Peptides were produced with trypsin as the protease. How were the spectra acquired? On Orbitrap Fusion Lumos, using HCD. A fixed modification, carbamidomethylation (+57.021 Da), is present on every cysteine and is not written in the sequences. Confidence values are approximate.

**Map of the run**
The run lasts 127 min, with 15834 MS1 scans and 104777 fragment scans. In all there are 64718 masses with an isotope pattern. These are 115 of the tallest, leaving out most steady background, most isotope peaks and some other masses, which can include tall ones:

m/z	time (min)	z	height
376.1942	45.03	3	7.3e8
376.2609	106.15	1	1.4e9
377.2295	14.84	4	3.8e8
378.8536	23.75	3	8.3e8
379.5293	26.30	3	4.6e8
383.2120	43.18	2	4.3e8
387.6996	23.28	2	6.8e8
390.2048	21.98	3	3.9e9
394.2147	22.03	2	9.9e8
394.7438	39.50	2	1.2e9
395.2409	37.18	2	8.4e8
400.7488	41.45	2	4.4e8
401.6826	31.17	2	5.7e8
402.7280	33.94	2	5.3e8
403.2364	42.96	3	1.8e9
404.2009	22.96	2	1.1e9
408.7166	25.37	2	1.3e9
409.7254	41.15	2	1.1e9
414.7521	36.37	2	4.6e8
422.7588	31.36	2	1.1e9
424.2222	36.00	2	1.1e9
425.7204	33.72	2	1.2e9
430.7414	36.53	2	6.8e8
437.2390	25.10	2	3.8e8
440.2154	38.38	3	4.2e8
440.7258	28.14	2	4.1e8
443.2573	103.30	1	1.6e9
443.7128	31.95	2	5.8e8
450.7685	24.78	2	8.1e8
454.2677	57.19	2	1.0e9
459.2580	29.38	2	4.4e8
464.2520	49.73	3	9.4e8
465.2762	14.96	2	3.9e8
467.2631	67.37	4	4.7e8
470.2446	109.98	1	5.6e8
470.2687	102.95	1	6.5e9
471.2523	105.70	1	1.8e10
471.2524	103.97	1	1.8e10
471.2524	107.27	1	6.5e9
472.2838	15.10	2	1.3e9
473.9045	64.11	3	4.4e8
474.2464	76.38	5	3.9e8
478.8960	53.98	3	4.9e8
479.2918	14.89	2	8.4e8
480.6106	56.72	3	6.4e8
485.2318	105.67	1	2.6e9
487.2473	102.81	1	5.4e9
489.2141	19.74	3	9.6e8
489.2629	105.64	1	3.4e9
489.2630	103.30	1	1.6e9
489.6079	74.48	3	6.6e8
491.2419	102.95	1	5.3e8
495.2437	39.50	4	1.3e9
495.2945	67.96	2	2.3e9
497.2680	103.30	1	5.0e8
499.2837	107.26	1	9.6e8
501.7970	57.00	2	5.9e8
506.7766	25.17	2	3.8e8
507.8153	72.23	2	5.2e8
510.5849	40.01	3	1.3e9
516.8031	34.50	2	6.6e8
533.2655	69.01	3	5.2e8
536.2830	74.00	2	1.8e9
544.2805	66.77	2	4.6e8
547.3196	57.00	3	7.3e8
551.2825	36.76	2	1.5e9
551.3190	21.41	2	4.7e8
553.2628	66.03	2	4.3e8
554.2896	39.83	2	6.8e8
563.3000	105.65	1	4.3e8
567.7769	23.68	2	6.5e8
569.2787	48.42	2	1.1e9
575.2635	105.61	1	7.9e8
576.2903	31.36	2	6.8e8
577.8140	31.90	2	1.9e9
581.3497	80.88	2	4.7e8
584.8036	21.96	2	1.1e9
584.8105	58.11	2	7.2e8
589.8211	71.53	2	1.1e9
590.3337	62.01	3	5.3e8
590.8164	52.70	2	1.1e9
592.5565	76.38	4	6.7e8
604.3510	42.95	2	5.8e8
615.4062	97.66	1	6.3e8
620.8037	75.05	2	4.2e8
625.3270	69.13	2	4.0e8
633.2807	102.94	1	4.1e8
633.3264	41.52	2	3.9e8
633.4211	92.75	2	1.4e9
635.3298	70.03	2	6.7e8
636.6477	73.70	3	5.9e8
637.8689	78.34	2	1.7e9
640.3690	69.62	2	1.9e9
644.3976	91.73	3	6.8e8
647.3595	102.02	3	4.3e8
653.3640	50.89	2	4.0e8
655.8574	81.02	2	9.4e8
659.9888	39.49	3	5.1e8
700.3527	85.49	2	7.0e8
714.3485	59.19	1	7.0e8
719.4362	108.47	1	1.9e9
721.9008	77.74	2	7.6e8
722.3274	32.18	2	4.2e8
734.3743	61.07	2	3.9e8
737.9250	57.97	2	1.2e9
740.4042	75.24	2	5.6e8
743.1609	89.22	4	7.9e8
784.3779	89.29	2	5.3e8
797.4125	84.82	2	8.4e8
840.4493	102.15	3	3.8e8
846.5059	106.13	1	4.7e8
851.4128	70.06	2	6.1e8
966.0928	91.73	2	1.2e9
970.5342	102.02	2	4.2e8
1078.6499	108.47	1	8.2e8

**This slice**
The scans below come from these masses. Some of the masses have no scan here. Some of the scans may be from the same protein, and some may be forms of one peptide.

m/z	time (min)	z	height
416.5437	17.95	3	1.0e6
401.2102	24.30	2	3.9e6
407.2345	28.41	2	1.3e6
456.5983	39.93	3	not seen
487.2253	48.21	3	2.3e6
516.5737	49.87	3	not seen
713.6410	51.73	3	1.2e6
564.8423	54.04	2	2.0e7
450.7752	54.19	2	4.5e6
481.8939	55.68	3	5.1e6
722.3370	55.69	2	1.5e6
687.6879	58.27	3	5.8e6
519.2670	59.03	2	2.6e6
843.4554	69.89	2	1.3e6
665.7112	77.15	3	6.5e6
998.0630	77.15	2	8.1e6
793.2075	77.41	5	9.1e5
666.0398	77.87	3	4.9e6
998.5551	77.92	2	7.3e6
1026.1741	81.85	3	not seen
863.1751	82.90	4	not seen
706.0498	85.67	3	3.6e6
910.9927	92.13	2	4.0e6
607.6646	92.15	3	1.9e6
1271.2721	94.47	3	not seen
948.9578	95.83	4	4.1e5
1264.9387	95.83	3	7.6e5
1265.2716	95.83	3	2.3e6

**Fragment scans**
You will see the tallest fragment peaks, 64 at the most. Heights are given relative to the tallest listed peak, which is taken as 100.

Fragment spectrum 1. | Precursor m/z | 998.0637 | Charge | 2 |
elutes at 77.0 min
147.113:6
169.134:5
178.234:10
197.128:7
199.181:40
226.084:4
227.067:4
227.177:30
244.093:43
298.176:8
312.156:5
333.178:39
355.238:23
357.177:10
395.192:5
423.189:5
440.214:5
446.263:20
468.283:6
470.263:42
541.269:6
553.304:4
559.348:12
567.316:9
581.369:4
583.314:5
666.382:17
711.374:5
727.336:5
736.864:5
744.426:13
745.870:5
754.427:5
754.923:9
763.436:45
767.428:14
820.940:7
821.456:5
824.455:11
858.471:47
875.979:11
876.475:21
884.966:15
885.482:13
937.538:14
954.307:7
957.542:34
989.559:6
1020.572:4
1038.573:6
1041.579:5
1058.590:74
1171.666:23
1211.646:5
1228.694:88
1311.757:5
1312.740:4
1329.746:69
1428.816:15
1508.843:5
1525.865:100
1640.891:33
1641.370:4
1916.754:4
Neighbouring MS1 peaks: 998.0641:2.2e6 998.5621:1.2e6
Ion assignments: y(1) = 147.11, y(3) = 333.18, y(4) = 446.26, y(5) = 559.35, y(7) = 744.43, y(8) = 858.47, y(9) = 957.54, y(10) = 1058.59, y(11) = 1171.67, y(12) = 1228.69, y(13) = 1329.75, y(14) = 1428.82, y(15) = 1525.87, y(15)²⁺ = 763.44, y(16) = 1640.89, y(16)²⁺ = 820.94, y(17)²⁺ = 884.97, b(2) = 227.18, b(3) = 355.24, b(4) = 470.26, b(5) = 567.32, b(6) = 666.38, b(7) = 767.43, b(8) = 824.46, b(9) = 937.54, b(10) = 1038.57, y(15)-NH3 = 1508.84, y(15)-H2O²⁺ = 754.43, y(15)-NH3²⁺ = 754.92, y(17)-H2O²⁺ = 875.98, y(17)-NH3²⁺ = 876.48, b(10)-H2O = 1020.57, a(2) = 199.18, p-NH3²⁺ = 989.56, int. PV-CO = 169.13, int. PV = 197.13, int. QD = 244.09, int. PVT = 298.18, int. DPV = 312.16, int. IQD = 357.18, int. QDPV = 440.21, int. PVTGL = 468.28
Leading candidate: LIQDPVTGLTVNGQIIGEK
Confidence in the match: confident

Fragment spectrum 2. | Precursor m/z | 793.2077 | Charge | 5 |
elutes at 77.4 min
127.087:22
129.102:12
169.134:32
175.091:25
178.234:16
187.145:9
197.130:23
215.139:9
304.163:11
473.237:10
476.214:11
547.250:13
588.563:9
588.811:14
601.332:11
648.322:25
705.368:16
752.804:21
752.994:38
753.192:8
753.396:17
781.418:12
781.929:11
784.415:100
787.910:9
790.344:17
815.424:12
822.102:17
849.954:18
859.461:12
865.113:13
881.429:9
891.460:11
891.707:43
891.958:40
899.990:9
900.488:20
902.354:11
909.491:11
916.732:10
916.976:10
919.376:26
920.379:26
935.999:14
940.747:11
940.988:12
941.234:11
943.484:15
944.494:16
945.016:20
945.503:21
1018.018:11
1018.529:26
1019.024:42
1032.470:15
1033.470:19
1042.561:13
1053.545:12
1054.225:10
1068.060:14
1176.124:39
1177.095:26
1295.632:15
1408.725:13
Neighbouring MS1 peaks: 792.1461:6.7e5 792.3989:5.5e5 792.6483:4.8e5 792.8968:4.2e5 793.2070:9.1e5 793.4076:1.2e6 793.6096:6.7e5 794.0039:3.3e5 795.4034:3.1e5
Ion assignments: y(8) = 815.42, y(9) = 943.48, y(10) = 1042.56, y(15)²⁺ = 781.42, y(16)²⁺ = 849.95, y(22)²⁺ = 1176.12, y(22)³⁺ = 784.42, y(23)³⁺ = 822.10, y(24)³⁺ = 865.11, y(29)³⁺ = 1053.55, y(1)-H2O = 129.10, a(2) = 175.09, int. PVFE = 473.24, int. PVFEK = 601.33, y(9) iso1 = 944.49
Leading candidate: AMPVFEKPFYSAEIPENAQLHSPVVHVQANSPEGLK isolated at M+1
Confidence in the match: fairly confident

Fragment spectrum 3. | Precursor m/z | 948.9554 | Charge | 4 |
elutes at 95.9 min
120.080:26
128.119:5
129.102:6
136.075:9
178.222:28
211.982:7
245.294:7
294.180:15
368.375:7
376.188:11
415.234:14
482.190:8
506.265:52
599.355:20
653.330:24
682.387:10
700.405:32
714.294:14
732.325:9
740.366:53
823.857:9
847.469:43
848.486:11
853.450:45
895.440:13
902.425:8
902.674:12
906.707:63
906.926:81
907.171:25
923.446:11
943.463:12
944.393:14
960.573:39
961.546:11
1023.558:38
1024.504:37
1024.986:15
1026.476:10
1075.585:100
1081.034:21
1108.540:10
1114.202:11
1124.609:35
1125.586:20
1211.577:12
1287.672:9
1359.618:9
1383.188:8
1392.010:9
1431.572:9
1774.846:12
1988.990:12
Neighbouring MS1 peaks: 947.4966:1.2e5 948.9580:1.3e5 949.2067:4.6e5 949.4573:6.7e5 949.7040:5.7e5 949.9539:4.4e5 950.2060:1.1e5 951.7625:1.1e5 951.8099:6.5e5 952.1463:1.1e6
Ion assignments: y(2) = 294.18, y(4) = 506.27, y(5) = 653.33, y(6) = 740.37, y(7) = 853.45, y(9) = 1023.56, y(10) = 1124.61, y(11) = 1287.67, y(24)²⁺ = 1359.62, b(5) = 599.36, b(6) = 700.41, b(7) = 847.47, b(9) = 1075.59, y(1)-H2O = 129.10, b(6)-H2O = 682.39, b(7)-H2O²⁺ = 415.23, int. FID = 376.19, immonium F = 120.08, immonium Y = 136.08
Leading candidate: RETVLTFIDPEGSEVDMVEENDYTGIISFPDFK
Confidence in the match: fairly confident

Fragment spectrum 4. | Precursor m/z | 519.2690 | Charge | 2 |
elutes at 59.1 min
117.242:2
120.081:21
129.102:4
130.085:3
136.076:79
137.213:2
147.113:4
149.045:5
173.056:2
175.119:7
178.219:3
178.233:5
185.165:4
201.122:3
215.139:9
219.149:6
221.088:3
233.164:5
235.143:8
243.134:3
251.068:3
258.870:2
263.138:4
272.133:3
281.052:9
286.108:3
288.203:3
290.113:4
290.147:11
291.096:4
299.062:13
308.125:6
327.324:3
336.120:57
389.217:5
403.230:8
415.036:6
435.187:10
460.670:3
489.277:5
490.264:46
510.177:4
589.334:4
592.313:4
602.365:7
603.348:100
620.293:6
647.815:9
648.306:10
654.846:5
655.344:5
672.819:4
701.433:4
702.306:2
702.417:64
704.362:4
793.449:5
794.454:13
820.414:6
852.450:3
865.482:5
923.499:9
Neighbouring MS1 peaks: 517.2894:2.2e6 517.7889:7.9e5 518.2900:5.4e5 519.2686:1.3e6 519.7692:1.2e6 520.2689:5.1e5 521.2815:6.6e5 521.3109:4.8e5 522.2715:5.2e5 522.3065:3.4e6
Ion assignments: y(1) = 175.12, y(2) = 290.15, y(3) = 403.23, y(4) = 490.26, y(5) = 603.35, y(6) = 702.42, y(7) = 865.48, b(2) = 173.06, b(3) = 336.12, b(4) = 435.19, a(3) = 308.13, int. YV-CO = 235.14, int. YV = 263.14, immonium Y = 136.08
Leading candidate: DGYVLSLN(deam)R
Confidence in the match: confident

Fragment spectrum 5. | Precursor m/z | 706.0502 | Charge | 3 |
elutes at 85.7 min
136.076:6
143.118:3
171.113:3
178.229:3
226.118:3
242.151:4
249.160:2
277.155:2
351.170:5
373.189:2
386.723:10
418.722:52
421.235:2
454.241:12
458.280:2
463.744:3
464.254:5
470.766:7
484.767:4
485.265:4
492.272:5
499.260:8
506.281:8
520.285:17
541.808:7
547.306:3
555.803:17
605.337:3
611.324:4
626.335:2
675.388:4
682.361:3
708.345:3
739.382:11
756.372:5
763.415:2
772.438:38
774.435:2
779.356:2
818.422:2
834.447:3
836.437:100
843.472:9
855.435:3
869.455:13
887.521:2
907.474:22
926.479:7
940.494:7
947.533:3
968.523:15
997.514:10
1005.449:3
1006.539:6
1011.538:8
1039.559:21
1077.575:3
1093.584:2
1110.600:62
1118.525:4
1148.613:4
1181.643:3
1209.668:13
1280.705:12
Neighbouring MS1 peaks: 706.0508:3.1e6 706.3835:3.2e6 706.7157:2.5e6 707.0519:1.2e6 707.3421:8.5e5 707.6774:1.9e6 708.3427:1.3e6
Ion assignments: y(3) = 351.17, y(4) = 464.25, y(5) = 611.32, y(6) = 682.36, y(7) = 739.38, y(8) = 836.44, y(8)²⁺ = 418.72, y(9) = 907.47, y(9)²⁺ = 454.24, y(10) = 1006.54, y(11) = 1077.58, y(12) = 1148.61, b(2) = 277.16, b(6) = 756.37, b(7) = 869.46, b(8) = 968.52, b(8)²⁺ = 484.77, b(9) = 1039.56, b(9)²⁺ = 520.29, b(10) = 1110.60, b(10)²⁺ = 555.80, b(11) = 1209.67, b(11)²⁺ = 605.34, b(12) = 1280.71, y(7)-CH4SO = 675.39, y(8)-CH4SO = 772.44, y(8)-CH4SO²⁺ = 386.72, y(9)-CH4SO = 843.47, y(17)-NH3²⁺ = 855.44, a(2) = 249.16, int. VA-CO = 143.12, int. VA = 171.11, int. APG = 226.12, int. VAA = 242.15, int. PGAF = 373.19, immonium Y = 136.08, b(8)²⁺ iso1 = 485.27
Leading candidate: LYLDHNLVAAVAPGAFLGM(ox)K
Confidence in the match: confident

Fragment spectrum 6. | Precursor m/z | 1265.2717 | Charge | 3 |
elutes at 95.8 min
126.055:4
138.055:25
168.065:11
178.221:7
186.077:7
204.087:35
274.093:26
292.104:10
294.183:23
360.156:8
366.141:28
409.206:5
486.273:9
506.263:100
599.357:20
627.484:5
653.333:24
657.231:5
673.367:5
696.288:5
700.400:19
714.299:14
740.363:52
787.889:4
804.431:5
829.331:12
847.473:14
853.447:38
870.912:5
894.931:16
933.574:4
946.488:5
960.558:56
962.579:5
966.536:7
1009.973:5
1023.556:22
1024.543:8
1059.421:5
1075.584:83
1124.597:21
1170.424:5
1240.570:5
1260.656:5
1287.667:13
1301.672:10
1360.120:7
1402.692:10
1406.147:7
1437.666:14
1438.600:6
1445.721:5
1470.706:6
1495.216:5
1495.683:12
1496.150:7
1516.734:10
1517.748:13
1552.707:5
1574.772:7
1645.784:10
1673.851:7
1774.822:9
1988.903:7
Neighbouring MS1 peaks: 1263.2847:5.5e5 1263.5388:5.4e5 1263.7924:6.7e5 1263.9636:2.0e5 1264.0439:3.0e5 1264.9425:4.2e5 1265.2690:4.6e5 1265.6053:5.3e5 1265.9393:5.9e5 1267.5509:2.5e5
Ion assignments: y(2) = 294.18, y(3) = 409.21, y(4) = 506.26, y(5) = 653.33, y(6) = 740.36, y(7) = 853.45, y(8) = 966.54, y(9) = 1023.56, y(10) = 1124.60, y(11) = 1287.67, y(12) = 1402.69, y(13) = 1516.73, y(14) = 1645.78, y(15) = 1774.82, b(4) = 486.27, b(5) = 599.36, b(6) = 700.40, b(7) = 847.47, b(8) = 960.56, b(9) = 1075.58, b(11) = 1301.67, b(13) = 1445.72, b(14) = 1574.77, b(14)²⁺ = 787.89, b(15) = 1673.85, b(16)²⁺ = 894.93, b(26)²⁺ = 1470.71, int. FPD = 360.16, y(13) iso1 = 1517.75
Leading candidate: RETVLTFIDPEGSEVDMVEENDYTGIISFPDFK isolated at M+1
Confidence in the match: confident

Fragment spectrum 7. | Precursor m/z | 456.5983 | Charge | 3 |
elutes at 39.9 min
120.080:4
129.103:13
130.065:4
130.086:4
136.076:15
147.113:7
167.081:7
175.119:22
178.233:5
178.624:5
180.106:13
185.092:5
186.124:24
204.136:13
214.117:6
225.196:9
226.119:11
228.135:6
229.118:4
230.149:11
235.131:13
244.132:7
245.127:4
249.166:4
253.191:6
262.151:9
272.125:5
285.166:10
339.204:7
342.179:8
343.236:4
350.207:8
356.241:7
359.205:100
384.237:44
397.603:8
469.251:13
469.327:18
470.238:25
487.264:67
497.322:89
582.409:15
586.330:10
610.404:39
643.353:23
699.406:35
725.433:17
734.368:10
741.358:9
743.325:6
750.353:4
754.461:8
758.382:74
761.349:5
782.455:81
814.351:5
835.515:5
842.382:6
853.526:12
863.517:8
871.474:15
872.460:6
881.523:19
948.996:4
Ion assignments: y(1) = 175.12, y(2) = 262.15, y(3) = 359.21, y(3)²⁺ = 180.11, y(8) = 881.52, b(4) = 487.26, y(2)-NH3 = 245.13, y(3)-NH3 = 342.18, y(4)-NH3²⁺ = 228.14, y(8)-H2O = 863.52, b(4)-H2O = 469.25, b(4)-NH3 = 470.24, b(4)-H2O²⁺ = 235.13
Leading candidate: QTRTSPKPLPSR
Confidence in the match: fairly confident
Probable co-eluting peptide: RQVLLNGVQPSR, charge 3, m/z 456.27; its peaks: b(2) = 285.17, b(3) = 384.24, b(4) = 497.32, y(5) = 586.33, b(5) = 610.40, y(6) = 643.35

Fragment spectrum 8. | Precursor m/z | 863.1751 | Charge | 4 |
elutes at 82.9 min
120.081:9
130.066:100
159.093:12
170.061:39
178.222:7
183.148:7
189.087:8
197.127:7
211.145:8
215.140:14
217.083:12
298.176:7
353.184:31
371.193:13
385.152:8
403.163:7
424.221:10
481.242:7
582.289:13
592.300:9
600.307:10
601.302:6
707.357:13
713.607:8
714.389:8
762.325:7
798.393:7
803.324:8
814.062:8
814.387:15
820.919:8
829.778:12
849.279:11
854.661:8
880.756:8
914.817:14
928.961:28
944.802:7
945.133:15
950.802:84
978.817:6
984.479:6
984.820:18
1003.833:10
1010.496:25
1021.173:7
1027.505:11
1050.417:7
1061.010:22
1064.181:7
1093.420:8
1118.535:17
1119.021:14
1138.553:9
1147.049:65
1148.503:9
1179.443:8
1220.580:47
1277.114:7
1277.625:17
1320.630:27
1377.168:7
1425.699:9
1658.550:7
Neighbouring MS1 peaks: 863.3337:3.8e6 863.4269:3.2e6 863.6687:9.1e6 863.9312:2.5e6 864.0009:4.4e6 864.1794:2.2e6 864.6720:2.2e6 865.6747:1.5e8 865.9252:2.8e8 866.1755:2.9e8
Ion assignments: y(11)²⁺ = 592.30, y(13)²⁺ = 707.36, y(15)²⁺ = 820.92, y(17)²⁺ = 928.96, y(18)²⁺ = 1010.50, y(19)²⁺ = 1061.01, y(20)²⁺ = 1118.54, y(21)²⁺ = 1147.05, y(22)²⁺ = 1220.58, y(22)³⁺ = 814.06, y(23)²⁺ = 1277.11, y(24)²⁺ = 1320.63, y(24)³⁺ = 880.76, y(25)²⁺ = 1377.17, y(26)²⁺ = 1425.70, y(26)³⁺ = 950.80, y(27)³⁺ = 984.48, b(3) = 371.19, b(6) = 600.31, b(3)-H2O = 353.18, b(4)-H2O = 424.22, b(5)-H2O = 481.24, b(6)-H2O = 582.29, a(2) = 215.14, int. PL-CO = 183.15, int. DT-CO = 189.09, int. PL = 211.15, int. DT = 217.08, int. PLS = 298.18, immonium F = 120.08, y(27)³⁺ iso1 = 984.82, y(23)²⁺ iso1 = 1277.63
Leading candidate: ELQAGTPLSLFGDTYESQVMVHGQGSSEGLRR
Confidence in the match: fairly confident

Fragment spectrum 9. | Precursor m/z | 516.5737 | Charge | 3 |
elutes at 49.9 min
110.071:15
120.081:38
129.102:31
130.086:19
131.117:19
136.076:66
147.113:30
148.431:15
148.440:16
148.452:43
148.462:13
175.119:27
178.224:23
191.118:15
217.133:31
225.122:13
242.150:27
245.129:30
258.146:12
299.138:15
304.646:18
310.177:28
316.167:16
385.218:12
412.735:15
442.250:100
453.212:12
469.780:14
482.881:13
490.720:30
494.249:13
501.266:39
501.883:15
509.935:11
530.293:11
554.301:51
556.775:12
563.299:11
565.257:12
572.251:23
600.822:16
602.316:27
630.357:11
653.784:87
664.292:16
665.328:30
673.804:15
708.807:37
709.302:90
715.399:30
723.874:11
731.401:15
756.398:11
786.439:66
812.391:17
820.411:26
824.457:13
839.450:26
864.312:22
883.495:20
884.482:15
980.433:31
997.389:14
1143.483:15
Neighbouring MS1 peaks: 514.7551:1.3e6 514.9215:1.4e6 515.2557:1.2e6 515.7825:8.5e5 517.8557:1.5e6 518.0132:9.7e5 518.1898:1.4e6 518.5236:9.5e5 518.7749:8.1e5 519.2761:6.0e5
Ion assignments: y(1) = 147.11, y(2) = 310.18, y(4) = 554.30, y(7) = 980.43, y(7)²⁺ = 490.72, y(8)²⁺ = 572.25, y(9)²⁺ = 653.78, b(2) = 242.15, y(1)-H2O = 129.10, y(1)-NH3 = 130.09, y(5)-H2O = 665.33, y(10)-H2O²⁺ = 708.81, y(10)-NH3²⁺ = 709.30, b(2)-NH3 = 225.12, immonium H = 110.07, immonium F = 120.08, immonium Y = 136.08
Leading candidate: IQYYCHEPFYK
Confidence in the match: confident
Probable co-eluting peptide: FPALTPEQK, charge 2, m/z 515.78; its peaks: b(2) = 245.13, b(3) = 316.17, y(4) = 501.27, y(5) = 602.32, y(6) = 715.40, b(7) = 756.40, y(7) = 786.44, y(8) = 883.50

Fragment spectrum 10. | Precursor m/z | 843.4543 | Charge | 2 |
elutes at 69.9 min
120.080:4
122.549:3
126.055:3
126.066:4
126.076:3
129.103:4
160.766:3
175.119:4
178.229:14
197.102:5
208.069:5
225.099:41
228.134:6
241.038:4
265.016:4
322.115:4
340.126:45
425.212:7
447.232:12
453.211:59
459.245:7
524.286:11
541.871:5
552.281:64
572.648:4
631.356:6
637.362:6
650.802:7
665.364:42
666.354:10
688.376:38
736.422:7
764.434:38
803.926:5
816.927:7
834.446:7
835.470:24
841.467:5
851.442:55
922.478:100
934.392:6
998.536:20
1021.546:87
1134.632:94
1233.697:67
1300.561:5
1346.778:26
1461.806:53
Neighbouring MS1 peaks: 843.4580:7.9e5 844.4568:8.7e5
Ion assignments: y(1) = 175.12, y(4) = 447.23, y(6) = 631.36, y(7) = 688.38, y(8) = 851.44, y(9) = 922.48, y(10) = 1021.55, y(11) = 1134.63, y(12) = 1233.70, y(13) = 1346.78, y(14) = 1461.81, b(2) = 225.10, b(3) = 340.13, b(4) = 453.21, b(5) = 552.28, b(6) = 665.36, b(7) = 764.43, b(8) = 835.47, b(9) = 998.54, b(3)-H2O = 322.12, a(2) = 197.10, a(4) = 425.21, a(5) = 524.29, p-H2O²⁺ = 834.45
Leading candidate: SHDIVLVAYGALGSQR
Confidence in the match: confident

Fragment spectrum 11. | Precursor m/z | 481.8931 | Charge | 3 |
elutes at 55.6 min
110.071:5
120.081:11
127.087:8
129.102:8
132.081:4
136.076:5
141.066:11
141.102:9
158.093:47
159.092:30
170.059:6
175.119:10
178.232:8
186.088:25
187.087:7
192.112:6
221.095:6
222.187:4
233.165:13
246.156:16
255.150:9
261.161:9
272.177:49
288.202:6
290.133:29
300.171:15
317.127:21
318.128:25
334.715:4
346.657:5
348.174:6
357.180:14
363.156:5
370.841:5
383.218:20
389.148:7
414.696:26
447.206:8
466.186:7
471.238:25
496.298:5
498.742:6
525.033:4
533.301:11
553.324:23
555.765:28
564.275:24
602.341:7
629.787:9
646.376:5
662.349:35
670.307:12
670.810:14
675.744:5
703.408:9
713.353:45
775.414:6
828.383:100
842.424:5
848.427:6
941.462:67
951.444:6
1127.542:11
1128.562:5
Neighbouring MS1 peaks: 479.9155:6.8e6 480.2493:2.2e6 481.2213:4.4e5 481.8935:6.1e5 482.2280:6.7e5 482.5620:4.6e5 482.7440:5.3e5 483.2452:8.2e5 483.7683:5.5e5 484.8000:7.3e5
Ion assignments: y(1) = 175.12, y(2) = 246.16, y(3) = 383.22, y(3)²⁺ = 192.11, y(4) = 496.30, y(5) = 553.32, y(6) = 713.35, y(6)²⁺ = 357.18, y(7) = 828.38, y(7)²⁺ = 414.70, y(8) = 941.46, y(8)²⁺ = 471.24, y(9) = 1127.54, y(9)²⁺ = 564.28, y(10)²⁺ = 629.79, b(2) = 186.09, b(3) = 317.13, y(9)-NH3²⁺ = 555.77, a(2) = 158.09, int. WI-CO = 272.18, int. MW-CO = 290.13, int. WI = 300.17, int. MW = 318.13, int. IDC = 389.15, immonium H = 110.07, immonium W = 159.09
Leading candidate: NAMWIDCGIHAR
Confidence in the match: confident

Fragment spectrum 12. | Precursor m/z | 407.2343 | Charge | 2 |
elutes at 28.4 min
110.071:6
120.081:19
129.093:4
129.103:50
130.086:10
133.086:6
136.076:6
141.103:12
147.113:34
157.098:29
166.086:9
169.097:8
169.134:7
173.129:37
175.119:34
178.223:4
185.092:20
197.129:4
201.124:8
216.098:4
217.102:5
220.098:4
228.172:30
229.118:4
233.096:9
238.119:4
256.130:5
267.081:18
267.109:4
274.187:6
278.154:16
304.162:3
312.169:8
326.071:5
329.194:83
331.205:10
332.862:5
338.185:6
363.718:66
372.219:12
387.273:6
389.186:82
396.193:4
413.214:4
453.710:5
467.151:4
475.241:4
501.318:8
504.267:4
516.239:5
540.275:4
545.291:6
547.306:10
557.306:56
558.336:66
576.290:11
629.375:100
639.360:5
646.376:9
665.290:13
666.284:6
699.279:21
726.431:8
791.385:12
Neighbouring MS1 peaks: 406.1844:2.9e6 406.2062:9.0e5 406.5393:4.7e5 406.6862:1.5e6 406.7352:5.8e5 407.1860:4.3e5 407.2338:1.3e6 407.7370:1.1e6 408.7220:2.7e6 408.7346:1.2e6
Ion assignments: y(1) = 175.12, y(2) = 274.19, y(3) = 387.27, y(4) = 501.32, y(5) = 558.34, y(6) = 629.38, y(7) = 726.43, y(7)²⁺ = 363.72, b(2) = 185.09, b(3) = 256.13, b(6) = 540.28, b(3)-H2O = 238.12, a(2) = 157.10
Leading candidate: SPAGNIVR
Confidence in the match: confident

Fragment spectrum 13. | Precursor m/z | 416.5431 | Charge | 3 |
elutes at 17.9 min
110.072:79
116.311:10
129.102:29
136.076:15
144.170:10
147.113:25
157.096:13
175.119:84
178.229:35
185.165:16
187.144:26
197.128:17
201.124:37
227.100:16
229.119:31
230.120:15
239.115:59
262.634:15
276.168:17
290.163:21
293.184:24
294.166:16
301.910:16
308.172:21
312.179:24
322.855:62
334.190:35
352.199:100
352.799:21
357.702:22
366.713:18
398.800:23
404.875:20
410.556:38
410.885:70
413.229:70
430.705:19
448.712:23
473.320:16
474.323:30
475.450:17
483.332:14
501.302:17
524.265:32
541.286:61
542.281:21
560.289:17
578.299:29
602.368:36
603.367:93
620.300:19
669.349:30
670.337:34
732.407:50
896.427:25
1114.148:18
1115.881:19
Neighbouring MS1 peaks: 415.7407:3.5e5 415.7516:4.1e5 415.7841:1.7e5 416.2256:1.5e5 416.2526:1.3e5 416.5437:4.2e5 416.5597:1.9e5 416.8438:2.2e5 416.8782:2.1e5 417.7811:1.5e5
Ion assignments: y(1) = 175.12, y(2) = 312.18, y(3) = 413.23, y(4) = 541.29, y(5) = 670.34, y(7) = 896.43, y(7)²⁺ = 448.71, b(2) = 239.12, b(3) = 352.20, b(5) = 578.30, y(4)-NH3 = 524.27, y(4)-NH3²⁺ = 262.63, b(3)-H2O = 334.19, b(5)-H2O = 560.29, immonium H = 110.07
Leading candidate: HTIPEEQTHR
Confidence in the match: confident

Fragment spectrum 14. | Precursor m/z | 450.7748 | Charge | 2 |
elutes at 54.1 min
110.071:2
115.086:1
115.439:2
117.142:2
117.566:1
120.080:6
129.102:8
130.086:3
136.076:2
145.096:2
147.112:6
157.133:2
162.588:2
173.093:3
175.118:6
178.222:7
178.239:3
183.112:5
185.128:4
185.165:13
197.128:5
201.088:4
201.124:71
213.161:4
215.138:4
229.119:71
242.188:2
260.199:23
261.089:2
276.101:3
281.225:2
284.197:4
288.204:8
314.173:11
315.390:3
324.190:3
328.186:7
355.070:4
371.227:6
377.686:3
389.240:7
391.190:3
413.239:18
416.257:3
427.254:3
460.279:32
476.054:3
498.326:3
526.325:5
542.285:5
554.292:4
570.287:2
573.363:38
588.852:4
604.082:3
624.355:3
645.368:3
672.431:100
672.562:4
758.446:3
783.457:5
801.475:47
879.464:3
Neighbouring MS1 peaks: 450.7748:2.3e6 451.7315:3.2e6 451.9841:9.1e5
Ion assignments: y(1) = 147.11, y(2) = 260.20, y(3) = 389.24, y(4) = 460.28, y(5) = 573.36, y(6) = 672.43, y(7) = 801.48, b(2) = 229.12, b(3) = 328.19, y(1)-H2O = 129.10, y(1)-NH3 = 130.09, y(2)-H2O = 242.19, y(3)-H2O = 371.23, y(7)-H2O = 783.46, a(2) = 201.12, int. IA-CO = 157.13, int. AE-CO = 173.09, int. IA = 185.13, int. VI-CO = 185.17, int. AE = 201.09, int. VI = 213.16, int. VIA = 284.20, int. IAE = 314.17, int. EVIA = 413.24, int. IAEL = 427.25
Leading candidate: VEVIAELK
Confidence in the match: confident

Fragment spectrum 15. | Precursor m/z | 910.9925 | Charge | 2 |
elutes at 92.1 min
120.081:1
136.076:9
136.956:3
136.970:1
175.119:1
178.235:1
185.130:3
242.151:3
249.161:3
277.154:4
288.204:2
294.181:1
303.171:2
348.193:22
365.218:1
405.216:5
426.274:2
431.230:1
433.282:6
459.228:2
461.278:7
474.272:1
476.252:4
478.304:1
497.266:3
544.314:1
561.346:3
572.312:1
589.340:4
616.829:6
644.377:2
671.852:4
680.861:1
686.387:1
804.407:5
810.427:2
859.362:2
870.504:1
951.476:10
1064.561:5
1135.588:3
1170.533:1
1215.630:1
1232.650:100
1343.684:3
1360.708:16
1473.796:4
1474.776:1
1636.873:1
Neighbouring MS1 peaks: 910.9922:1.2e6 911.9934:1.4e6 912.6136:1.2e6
Ion assignments: y(1) = 175.12, y(2) = 288.20, y(4) = 474.27, y(6) = 644.38, y(7) = 804.41, y(8) = 951.48, y(9) = 1064.56, y(10) = 1135.59, y(11) = 1232.65, y(11)²⁺ = 616.83, y(12) = 1360.71, y(12)²⁺ = 680.86, y(13) = 1473.80, y(14) = 1636.87, b(2) = 185.13, b(3) = 348.19, b(4) = 461.28, b(5) = 589.34, b(6) = 686.39, b(8) = 870.50, y(11)-NH3 = 1215.63, y(12)-NH3 = 1343.68, y(12)-H2O²⁺ = 671.85, y(14)-NH3²⁺ = 810.43, b(5)-NH3 = 572.31, a(4) = 433.28, a(5) = 561.35, int. LQ = 242.15, int. YL-CO = 249.16, int. YL = 277.15, int. YLQ = 405.22, int. AYLQ = 476.25, immonium F = 120.08, immonium Y = 136.08
Leading candidate: LAYLQPALFCGLGELR
Confidence in the match: confident

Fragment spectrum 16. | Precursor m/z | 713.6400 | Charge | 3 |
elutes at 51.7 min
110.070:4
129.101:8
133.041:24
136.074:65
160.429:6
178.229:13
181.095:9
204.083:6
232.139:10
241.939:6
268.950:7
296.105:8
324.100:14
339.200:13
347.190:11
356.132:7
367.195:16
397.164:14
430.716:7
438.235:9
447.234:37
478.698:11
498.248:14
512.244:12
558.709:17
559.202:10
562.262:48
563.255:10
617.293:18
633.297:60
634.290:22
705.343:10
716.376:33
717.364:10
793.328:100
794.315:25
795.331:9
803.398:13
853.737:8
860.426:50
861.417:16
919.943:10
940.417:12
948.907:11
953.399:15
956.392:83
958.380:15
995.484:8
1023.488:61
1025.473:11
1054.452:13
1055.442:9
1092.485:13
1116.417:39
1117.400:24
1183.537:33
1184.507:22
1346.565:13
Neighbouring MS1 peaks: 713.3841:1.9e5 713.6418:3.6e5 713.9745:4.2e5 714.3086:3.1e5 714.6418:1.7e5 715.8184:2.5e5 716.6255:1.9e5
Ion assignments: y(2) = 232.14, y(4) = 447.23, y(5) = 562.26, y(6) = 633.30, y(7) = 793.33, y(7)²⁺ = 397.16, y(8) = 956.39, y(8)²⁺ = 478.70, y(9) = 1116.42, y(9)²⁺ = 558.71, b(5) = 617.29, b(6) = 716.38, b(7) = 803.40, b(8) = 860.43, b(8)²⁺ = 430.72, b(9) = 1023.49, b(9)²⁺ = 512.24, b(10) = 1183.54, b(11) = 1346.57, int. YC-CO = 296.11, int. YC = 324.10, immonium C(cam) = 133.04, immonium Y = 136.07
Leading candidate: SRFPEVSGYCYCADSQGR
Confidence in the match: confident

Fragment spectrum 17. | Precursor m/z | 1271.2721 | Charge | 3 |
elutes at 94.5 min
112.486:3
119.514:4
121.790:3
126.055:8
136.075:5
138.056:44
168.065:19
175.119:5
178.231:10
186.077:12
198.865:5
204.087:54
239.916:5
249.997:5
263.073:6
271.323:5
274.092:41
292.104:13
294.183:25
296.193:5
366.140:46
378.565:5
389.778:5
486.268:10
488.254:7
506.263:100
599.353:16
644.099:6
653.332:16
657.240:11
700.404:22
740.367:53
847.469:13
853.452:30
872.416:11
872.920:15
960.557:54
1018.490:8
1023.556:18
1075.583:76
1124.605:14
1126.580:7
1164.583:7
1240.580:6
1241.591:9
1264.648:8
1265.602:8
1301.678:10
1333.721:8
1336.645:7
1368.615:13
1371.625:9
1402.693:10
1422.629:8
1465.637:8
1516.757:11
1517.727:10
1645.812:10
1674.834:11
Ion assignments: y(2) = 294.18, y(4) = 506.26, y(5) = 653.33, y(6) = 740.37, y(7) = 853.45, y(9) = 1023.56, y(10) = 1124.61, y(12) = 1402.69, b(4) = 486.27, b(5) = 599.35, b(6) = 700.40, b(7) = 847.47, b(8) = 960.56, b(9) = 1075.58, b(11) = 1301.68, y(4)-H2O = 488.25, int. DM(ox) = 263.07, immonium Y = 136.08
Leading candidate: RETVLTFIDPEGSEVDM(ox)VEENDYTGIISFPDFK isolated at M+3
Confidence in the match: fairly confident
Not ruled out: RETVLTFIDPEGSEVDM(ox)VEEN(deam)DYTGIISFPDFK isolated at M+2 - doubtful
A deamidated peptide is hard to tell from a heavier isotope of the unmodified one.

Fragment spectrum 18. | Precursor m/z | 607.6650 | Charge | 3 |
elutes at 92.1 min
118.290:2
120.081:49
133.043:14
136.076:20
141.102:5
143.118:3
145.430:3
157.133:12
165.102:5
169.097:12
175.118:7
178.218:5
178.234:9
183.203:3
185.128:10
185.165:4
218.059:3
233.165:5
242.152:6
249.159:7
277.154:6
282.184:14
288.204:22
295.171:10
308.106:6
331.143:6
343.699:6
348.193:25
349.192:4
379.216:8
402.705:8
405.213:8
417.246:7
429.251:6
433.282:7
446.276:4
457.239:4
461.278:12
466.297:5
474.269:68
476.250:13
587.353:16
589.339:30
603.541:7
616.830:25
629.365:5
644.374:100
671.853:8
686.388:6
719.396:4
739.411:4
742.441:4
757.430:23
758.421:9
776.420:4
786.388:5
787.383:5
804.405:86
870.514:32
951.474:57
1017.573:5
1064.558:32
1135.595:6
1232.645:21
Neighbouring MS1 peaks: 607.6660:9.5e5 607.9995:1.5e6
Same neutral mass as scan 15, at another charge and at about the same time. The peaks in common include that scan's y(4), y(6), y(7), y(8), y(9), y(10), y(11) and y(11)²⁺.
Ion assignments: y(1) = 175.12, y(2) = 288.20, y(3) = 417.25, y(4) = 474.27, y(5) = 587.35, y(6) = 644.37, y(7) = 804.41, y(7)²⁺ = 402.71, y(8) = 951.47, y(9) = 1064.56, y(10) = 1135.60, y(11) = 1232.65, y(11)²⁺ = 616.83, b(2) = 185.13, b(3) = 348.19, b(4) = 461.28, b(5) = 589.34, b(6) = 686.39, b(7) = 757.43, b(8) = 870.51, b(9) = 1017.57, y(4)-NH3 = 457.24, y(7)-H2O = 786.39, y(7)-NH3 = 787.38, y(12)-H2O²⁺ = 671.85, b(7)-H2O = 739.41, a(2) = 157.13, a(4) = 433.28, int. PA-CO = 141.10, int. PA = 169.10, int. CG = 218.06, int. LQ = 242.15, int. YL-CO = 249.16, int. YL = 277.15, int. PAL = 282.18, int. FC = 308.11, int. CGL = 331.14, int. YLQ = 405.21, int. PALF = 429.25, int. AYLQ = 476.25, immonium F = 120.08, immonium C(cam) = 133.04, immonium Y = 136.08
Leading candidate: LAYLQPALFCGLGELR
Confidence in the match: confident

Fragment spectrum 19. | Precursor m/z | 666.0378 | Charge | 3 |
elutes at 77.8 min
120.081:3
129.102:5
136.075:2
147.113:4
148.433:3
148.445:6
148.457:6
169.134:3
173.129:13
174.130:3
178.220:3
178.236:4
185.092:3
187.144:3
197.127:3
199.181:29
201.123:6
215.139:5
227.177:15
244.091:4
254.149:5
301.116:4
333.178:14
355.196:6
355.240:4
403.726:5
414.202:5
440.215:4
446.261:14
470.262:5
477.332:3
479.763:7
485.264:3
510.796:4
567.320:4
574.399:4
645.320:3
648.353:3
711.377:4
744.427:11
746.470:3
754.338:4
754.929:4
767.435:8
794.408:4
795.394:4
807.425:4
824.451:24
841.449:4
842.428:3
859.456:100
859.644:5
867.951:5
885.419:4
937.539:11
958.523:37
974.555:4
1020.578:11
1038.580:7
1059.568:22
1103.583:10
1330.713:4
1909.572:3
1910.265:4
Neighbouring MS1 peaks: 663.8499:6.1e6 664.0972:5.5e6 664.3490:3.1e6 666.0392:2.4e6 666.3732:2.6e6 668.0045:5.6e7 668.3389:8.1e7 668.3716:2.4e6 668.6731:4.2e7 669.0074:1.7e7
Relative to scan 1, this peptide measures about 0.98 Da heavier. Recurring here: scan 1's b(7), b(8), b(9), b(10), y(1), y(3), y(4) and y(7). Shifted by that mass: that scan's y(8) to 859.46, y(9) to 958.52, y(10) to 1059.57, y(13) to 1330.71.
Ion assignments: y(1) = 147.11, y(3) = 333.18, y(4) = 446.26, y(7) = 744.43, y(8) = 859.46, y(9) = 958.52, y(9)²⁺ = 479.76, y(10) = 1059.57, y(13) = 1330.71, b(2) = 227.18, b(3) = 355.24, b(4) = 470.26, b(5) = 567.32, b(7) = 767.44, b(8) = 824.45, b(9) = 937.54, b(10) = 1038.58, y(1)-H2O = 129.10, y(8)-H2O = 841.45, y(8)-NH3 = 842.43, y(15)-H2O²⁺ = 754.93, b(8)-NH3 = 807.43, b(10)-H2O = 1020.58, a(2) = 199.18, int. PV-CO = 169.13, int. VT-CO = 173.13, int. LT-CO = 187.14, int. PV = 197.13, int. VT = 201.12, int. LT = 215.14, int. QD = 244.09, int. N(deam)GQ = 301.12, int. PVTG = 355.20, int. N(deam)GQI = 414.20, int. QDPV = 440.22
Leading candidate: LIQDPVTGLTVN(deam)GQIIGEK
Confidence in the match: confident

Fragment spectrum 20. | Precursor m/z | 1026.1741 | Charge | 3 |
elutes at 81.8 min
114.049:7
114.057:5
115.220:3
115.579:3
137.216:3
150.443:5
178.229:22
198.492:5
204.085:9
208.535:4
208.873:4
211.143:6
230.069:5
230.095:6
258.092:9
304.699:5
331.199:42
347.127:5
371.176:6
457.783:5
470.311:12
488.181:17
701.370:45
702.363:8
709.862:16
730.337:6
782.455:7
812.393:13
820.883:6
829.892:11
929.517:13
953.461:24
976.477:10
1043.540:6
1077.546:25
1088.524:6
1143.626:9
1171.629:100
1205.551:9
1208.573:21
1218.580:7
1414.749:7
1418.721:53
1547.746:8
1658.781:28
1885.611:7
Ion assignments: y(3) = 331.20, y(6) = 701.37, y(8) = 976.48, y(9) = 1077.55, y(10) = 1208.57, y(12) = 1418.72, y(12)²⁺ = 709.86, y(13) = 1547.75, y(16)²⁺ = 953.46, b(4) = 470.31, b(7) = 782.46, b(8) = 929.52, b(11) = 1171.63, b(15) = 1658.78, b(15)²⁺ = 829.89, y(7)-NH3 = 812.39, b(15)-H2O²⁺ = 820.88, a(11) = 1143.63, int. PL = 211.14, int. PC-CO = 230.10, int. PC = 258.09, int. PCI = 371.18, int. PCTE = 488.18
Leading candidate: SILRPSQFGGQPCTEPLMTFQPCIPSK
Confidence in the match: fairly confident

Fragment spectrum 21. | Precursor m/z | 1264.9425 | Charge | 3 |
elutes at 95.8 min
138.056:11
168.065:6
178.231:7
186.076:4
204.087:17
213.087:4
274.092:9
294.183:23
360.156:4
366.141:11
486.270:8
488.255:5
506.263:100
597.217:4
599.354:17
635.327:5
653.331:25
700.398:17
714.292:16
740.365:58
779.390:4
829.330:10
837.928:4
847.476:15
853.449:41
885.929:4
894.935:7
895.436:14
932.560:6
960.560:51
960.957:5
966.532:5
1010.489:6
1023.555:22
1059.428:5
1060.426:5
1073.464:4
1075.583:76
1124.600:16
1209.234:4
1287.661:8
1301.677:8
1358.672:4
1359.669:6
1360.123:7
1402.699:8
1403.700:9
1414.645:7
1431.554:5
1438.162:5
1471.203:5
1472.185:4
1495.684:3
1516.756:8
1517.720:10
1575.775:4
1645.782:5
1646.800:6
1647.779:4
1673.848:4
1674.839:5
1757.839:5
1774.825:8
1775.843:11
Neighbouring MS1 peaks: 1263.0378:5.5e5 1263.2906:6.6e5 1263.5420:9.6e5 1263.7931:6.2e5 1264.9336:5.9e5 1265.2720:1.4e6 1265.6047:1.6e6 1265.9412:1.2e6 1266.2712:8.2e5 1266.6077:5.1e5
The same neutral mass as scan 3, at another charge and at about the same time. The peaks in common include scan 3's y(2), y(4), y(5), y(6), y(7), y(9), y(10) and y(11).
Ion assignments: y(2) = 294.18, y(4) = 506.26, y(5) = 653.33, y(6) = 740.37, y(7) = 853.45, y(8) = 966.53, y(9) = 1023.56, y(10) = 1124.60, y(11) = 1287.66, y(12) = 1402.70, y(14) = 1645.78, y(15) = 1774.83, b(4) = 486.27, b(5) = 599.35, b(6) = 700.40, b(7) = 847.48, b(8) = 960.56, b(9) = 1075.58, b(11) = 1301.68, b(15) = 1673.85, b(16)²⁺ = 894.94, y(4)-H2O = 488.26, y(5)-H2O = 635.33, b(16)-H2O²⁺ = 885.93, a(8) = 932.56, int. DP = 213.09, int. FPD = 360.16, b(16)²⁺ iso1 = 895.44, y(12) iso1 = 1403.70, b(15) iso1 = 1674.84, y(15) iso1 = 1775.84
Leading candidate: RETVLTFIDPEGSEVDMVEENDYTGIISFPDFK
Confidence in the match: confident

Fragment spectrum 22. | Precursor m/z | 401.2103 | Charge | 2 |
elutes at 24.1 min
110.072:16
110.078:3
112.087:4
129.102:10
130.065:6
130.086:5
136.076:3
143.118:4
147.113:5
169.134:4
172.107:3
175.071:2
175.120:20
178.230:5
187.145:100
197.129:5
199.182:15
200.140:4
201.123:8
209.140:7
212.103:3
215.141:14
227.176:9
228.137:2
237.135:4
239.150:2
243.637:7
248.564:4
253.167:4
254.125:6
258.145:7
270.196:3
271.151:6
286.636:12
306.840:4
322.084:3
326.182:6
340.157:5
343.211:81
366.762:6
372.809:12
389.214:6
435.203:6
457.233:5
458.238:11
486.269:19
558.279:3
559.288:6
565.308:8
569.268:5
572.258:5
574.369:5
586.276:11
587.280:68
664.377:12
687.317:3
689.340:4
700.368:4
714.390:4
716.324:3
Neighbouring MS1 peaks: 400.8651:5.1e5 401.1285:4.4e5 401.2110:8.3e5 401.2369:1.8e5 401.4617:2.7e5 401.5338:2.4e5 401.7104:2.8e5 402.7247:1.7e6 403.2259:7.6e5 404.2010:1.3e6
Ion assignments: y(1) = 175.12, y(3) = 343.21, y(4) = 458.24, y(5) = 587.28, y(6) = 700.37, b(2) = 215.14, y(3)-NH3 = 326.18, y(5)-H2O = 569.27, b(2)-H2O = 197.13, a(2) = 187.15, immonium R-NH3 = 112.09
Leading candidate: TIEDPAR
Confidence in the match: confident

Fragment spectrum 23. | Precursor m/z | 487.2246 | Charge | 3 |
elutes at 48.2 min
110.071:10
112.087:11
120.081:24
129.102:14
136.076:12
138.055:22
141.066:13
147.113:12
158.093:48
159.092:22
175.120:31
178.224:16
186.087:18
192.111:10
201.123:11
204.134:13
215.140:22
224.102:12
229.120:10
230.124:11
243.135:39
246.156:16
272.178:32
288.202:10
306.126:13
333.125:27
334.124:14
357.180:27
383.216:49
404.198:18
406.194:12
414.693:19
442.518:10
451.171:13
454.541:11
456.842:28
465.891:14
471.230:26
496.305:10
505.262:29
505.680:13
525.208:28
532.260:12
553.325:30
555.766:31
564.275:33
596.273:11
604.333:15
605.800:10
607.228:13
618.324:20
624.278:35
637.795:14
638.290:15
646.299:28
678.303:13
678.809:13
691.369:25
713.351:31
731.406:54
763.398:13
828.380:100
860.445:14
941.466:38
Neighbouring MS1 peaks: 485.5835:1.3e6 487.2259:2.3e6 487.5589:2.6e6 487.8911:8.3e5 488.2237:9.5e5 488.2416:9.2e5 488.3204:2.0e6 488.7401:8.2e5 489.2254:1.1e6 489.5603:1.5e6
Compared with scan 11, the neutral mass is about 15.99 Da heavier. Recurring here: scan 11's y(5), y(6), y(6)²⁺, y(7), y(7)²⁺, y(8), y(8)²⁺ and y(9)²⁺. Shifted by that mass, divided by the ion's charge: scan 11's b(3) to 333.13, y(10)²⁺ to 637.80.
Ion assignments: y(1) = 175.12, y(2) = 246.16, y(3) = 383.22, y(3)²⁺ = 192.11, y(4) = 496.31, y(5) = 553.33, y(6) = 713.35, y(6)²⁺ = 357.18, y(7) = 828.38, y(7)²⁺ = 414.69, y(8) = 941.47, y(8)²⁺ = 471.23, y(9)²⁺ = 564.28, y(10)²⁺ = 637.80, b(2) = 186.09, b(3) = 333.13, y(9)-NH3²⁺ = 555.77, a(2) = 158.09, p-CH4SO³⁺ = 465.89, int. ID-CO = 201.12, int. ID = 229.12, int. M(ox)W-CO = 306.13, int. M(ox)W = 334.12, immonium H = 110.07, immonium R-NH3 = 112.09, immonium W = 159.09, y(10)²⁺ iso1 = 638.29
Leading candidate: NAM(ox)WIDCGIHAR
Confidence in the match: confident

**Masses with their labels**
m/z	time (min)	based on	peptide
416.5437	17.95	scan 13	HTIPEEQTHR
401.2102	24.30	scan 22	TIEDPAR
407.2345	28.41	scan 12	SPAGNIVR
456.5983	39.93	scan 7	QTRTSPKPLPSR
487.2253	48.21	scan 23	NAM(ox)WIDCGIHAR
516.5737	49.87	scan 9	IQYYCHEPFYK
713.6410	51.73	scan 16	SRFPEVSGYCYCADSQGR
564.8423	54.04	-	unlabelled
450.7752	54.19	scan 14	VEVIAELK
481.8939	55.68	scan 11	NAMWIDCGIHAR
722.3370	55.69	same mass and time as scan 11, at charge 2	NAMWIDCGIHAR
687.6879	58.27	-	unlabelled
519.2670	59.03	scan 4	DGYVLSLN(deam)R
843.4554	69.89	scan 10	SHDIVLVAYGALGSQR
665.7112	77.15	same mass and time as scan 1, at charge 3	LIQDPVTGLTVNGQIIGEK
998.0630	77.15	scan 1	LIQDPVTGLTVNGQIIGEK
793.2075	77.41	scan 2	AMPVFEKPFYSAEIPENAQLHSPVVHVQANSPEGLK isolated at M+1
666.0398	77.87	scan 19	LIQDPVTGLTVN(deam)GQIIGEK
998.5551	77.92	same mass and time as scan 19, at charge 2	LIQDPVTGLTVN(deam)GQIIGEK
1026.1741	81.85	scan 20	SILRPSQFGGQPCTEPLMTFQPCIPSK
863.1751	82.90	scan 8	ELQAGTPLSLFGDTYESQVMVHGQGSSEGLRR
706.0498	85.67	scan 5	LYLDHNLVAAVAPGAFLGM(ox)K
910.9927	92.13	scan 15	LAYLQPALFCGLGELR
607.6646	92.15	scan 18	LAYLQPALFCGLGELR
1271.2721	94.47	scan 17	RETVLTFIDPEGSEVDM(ox)VEENDYTGIISFPDFK isolated at M+3
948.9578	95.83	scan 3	RETVLTFIDPEGSEVDMVEENDYTGIISFPDFK
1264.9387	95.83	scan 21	RETVLTFIDPEGSEVDMVEENDYTGIISFPDFK
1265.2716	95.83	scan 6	RETVLTFIDPEGSEVDMVEENDYTGIISFPDFK isolated at M+1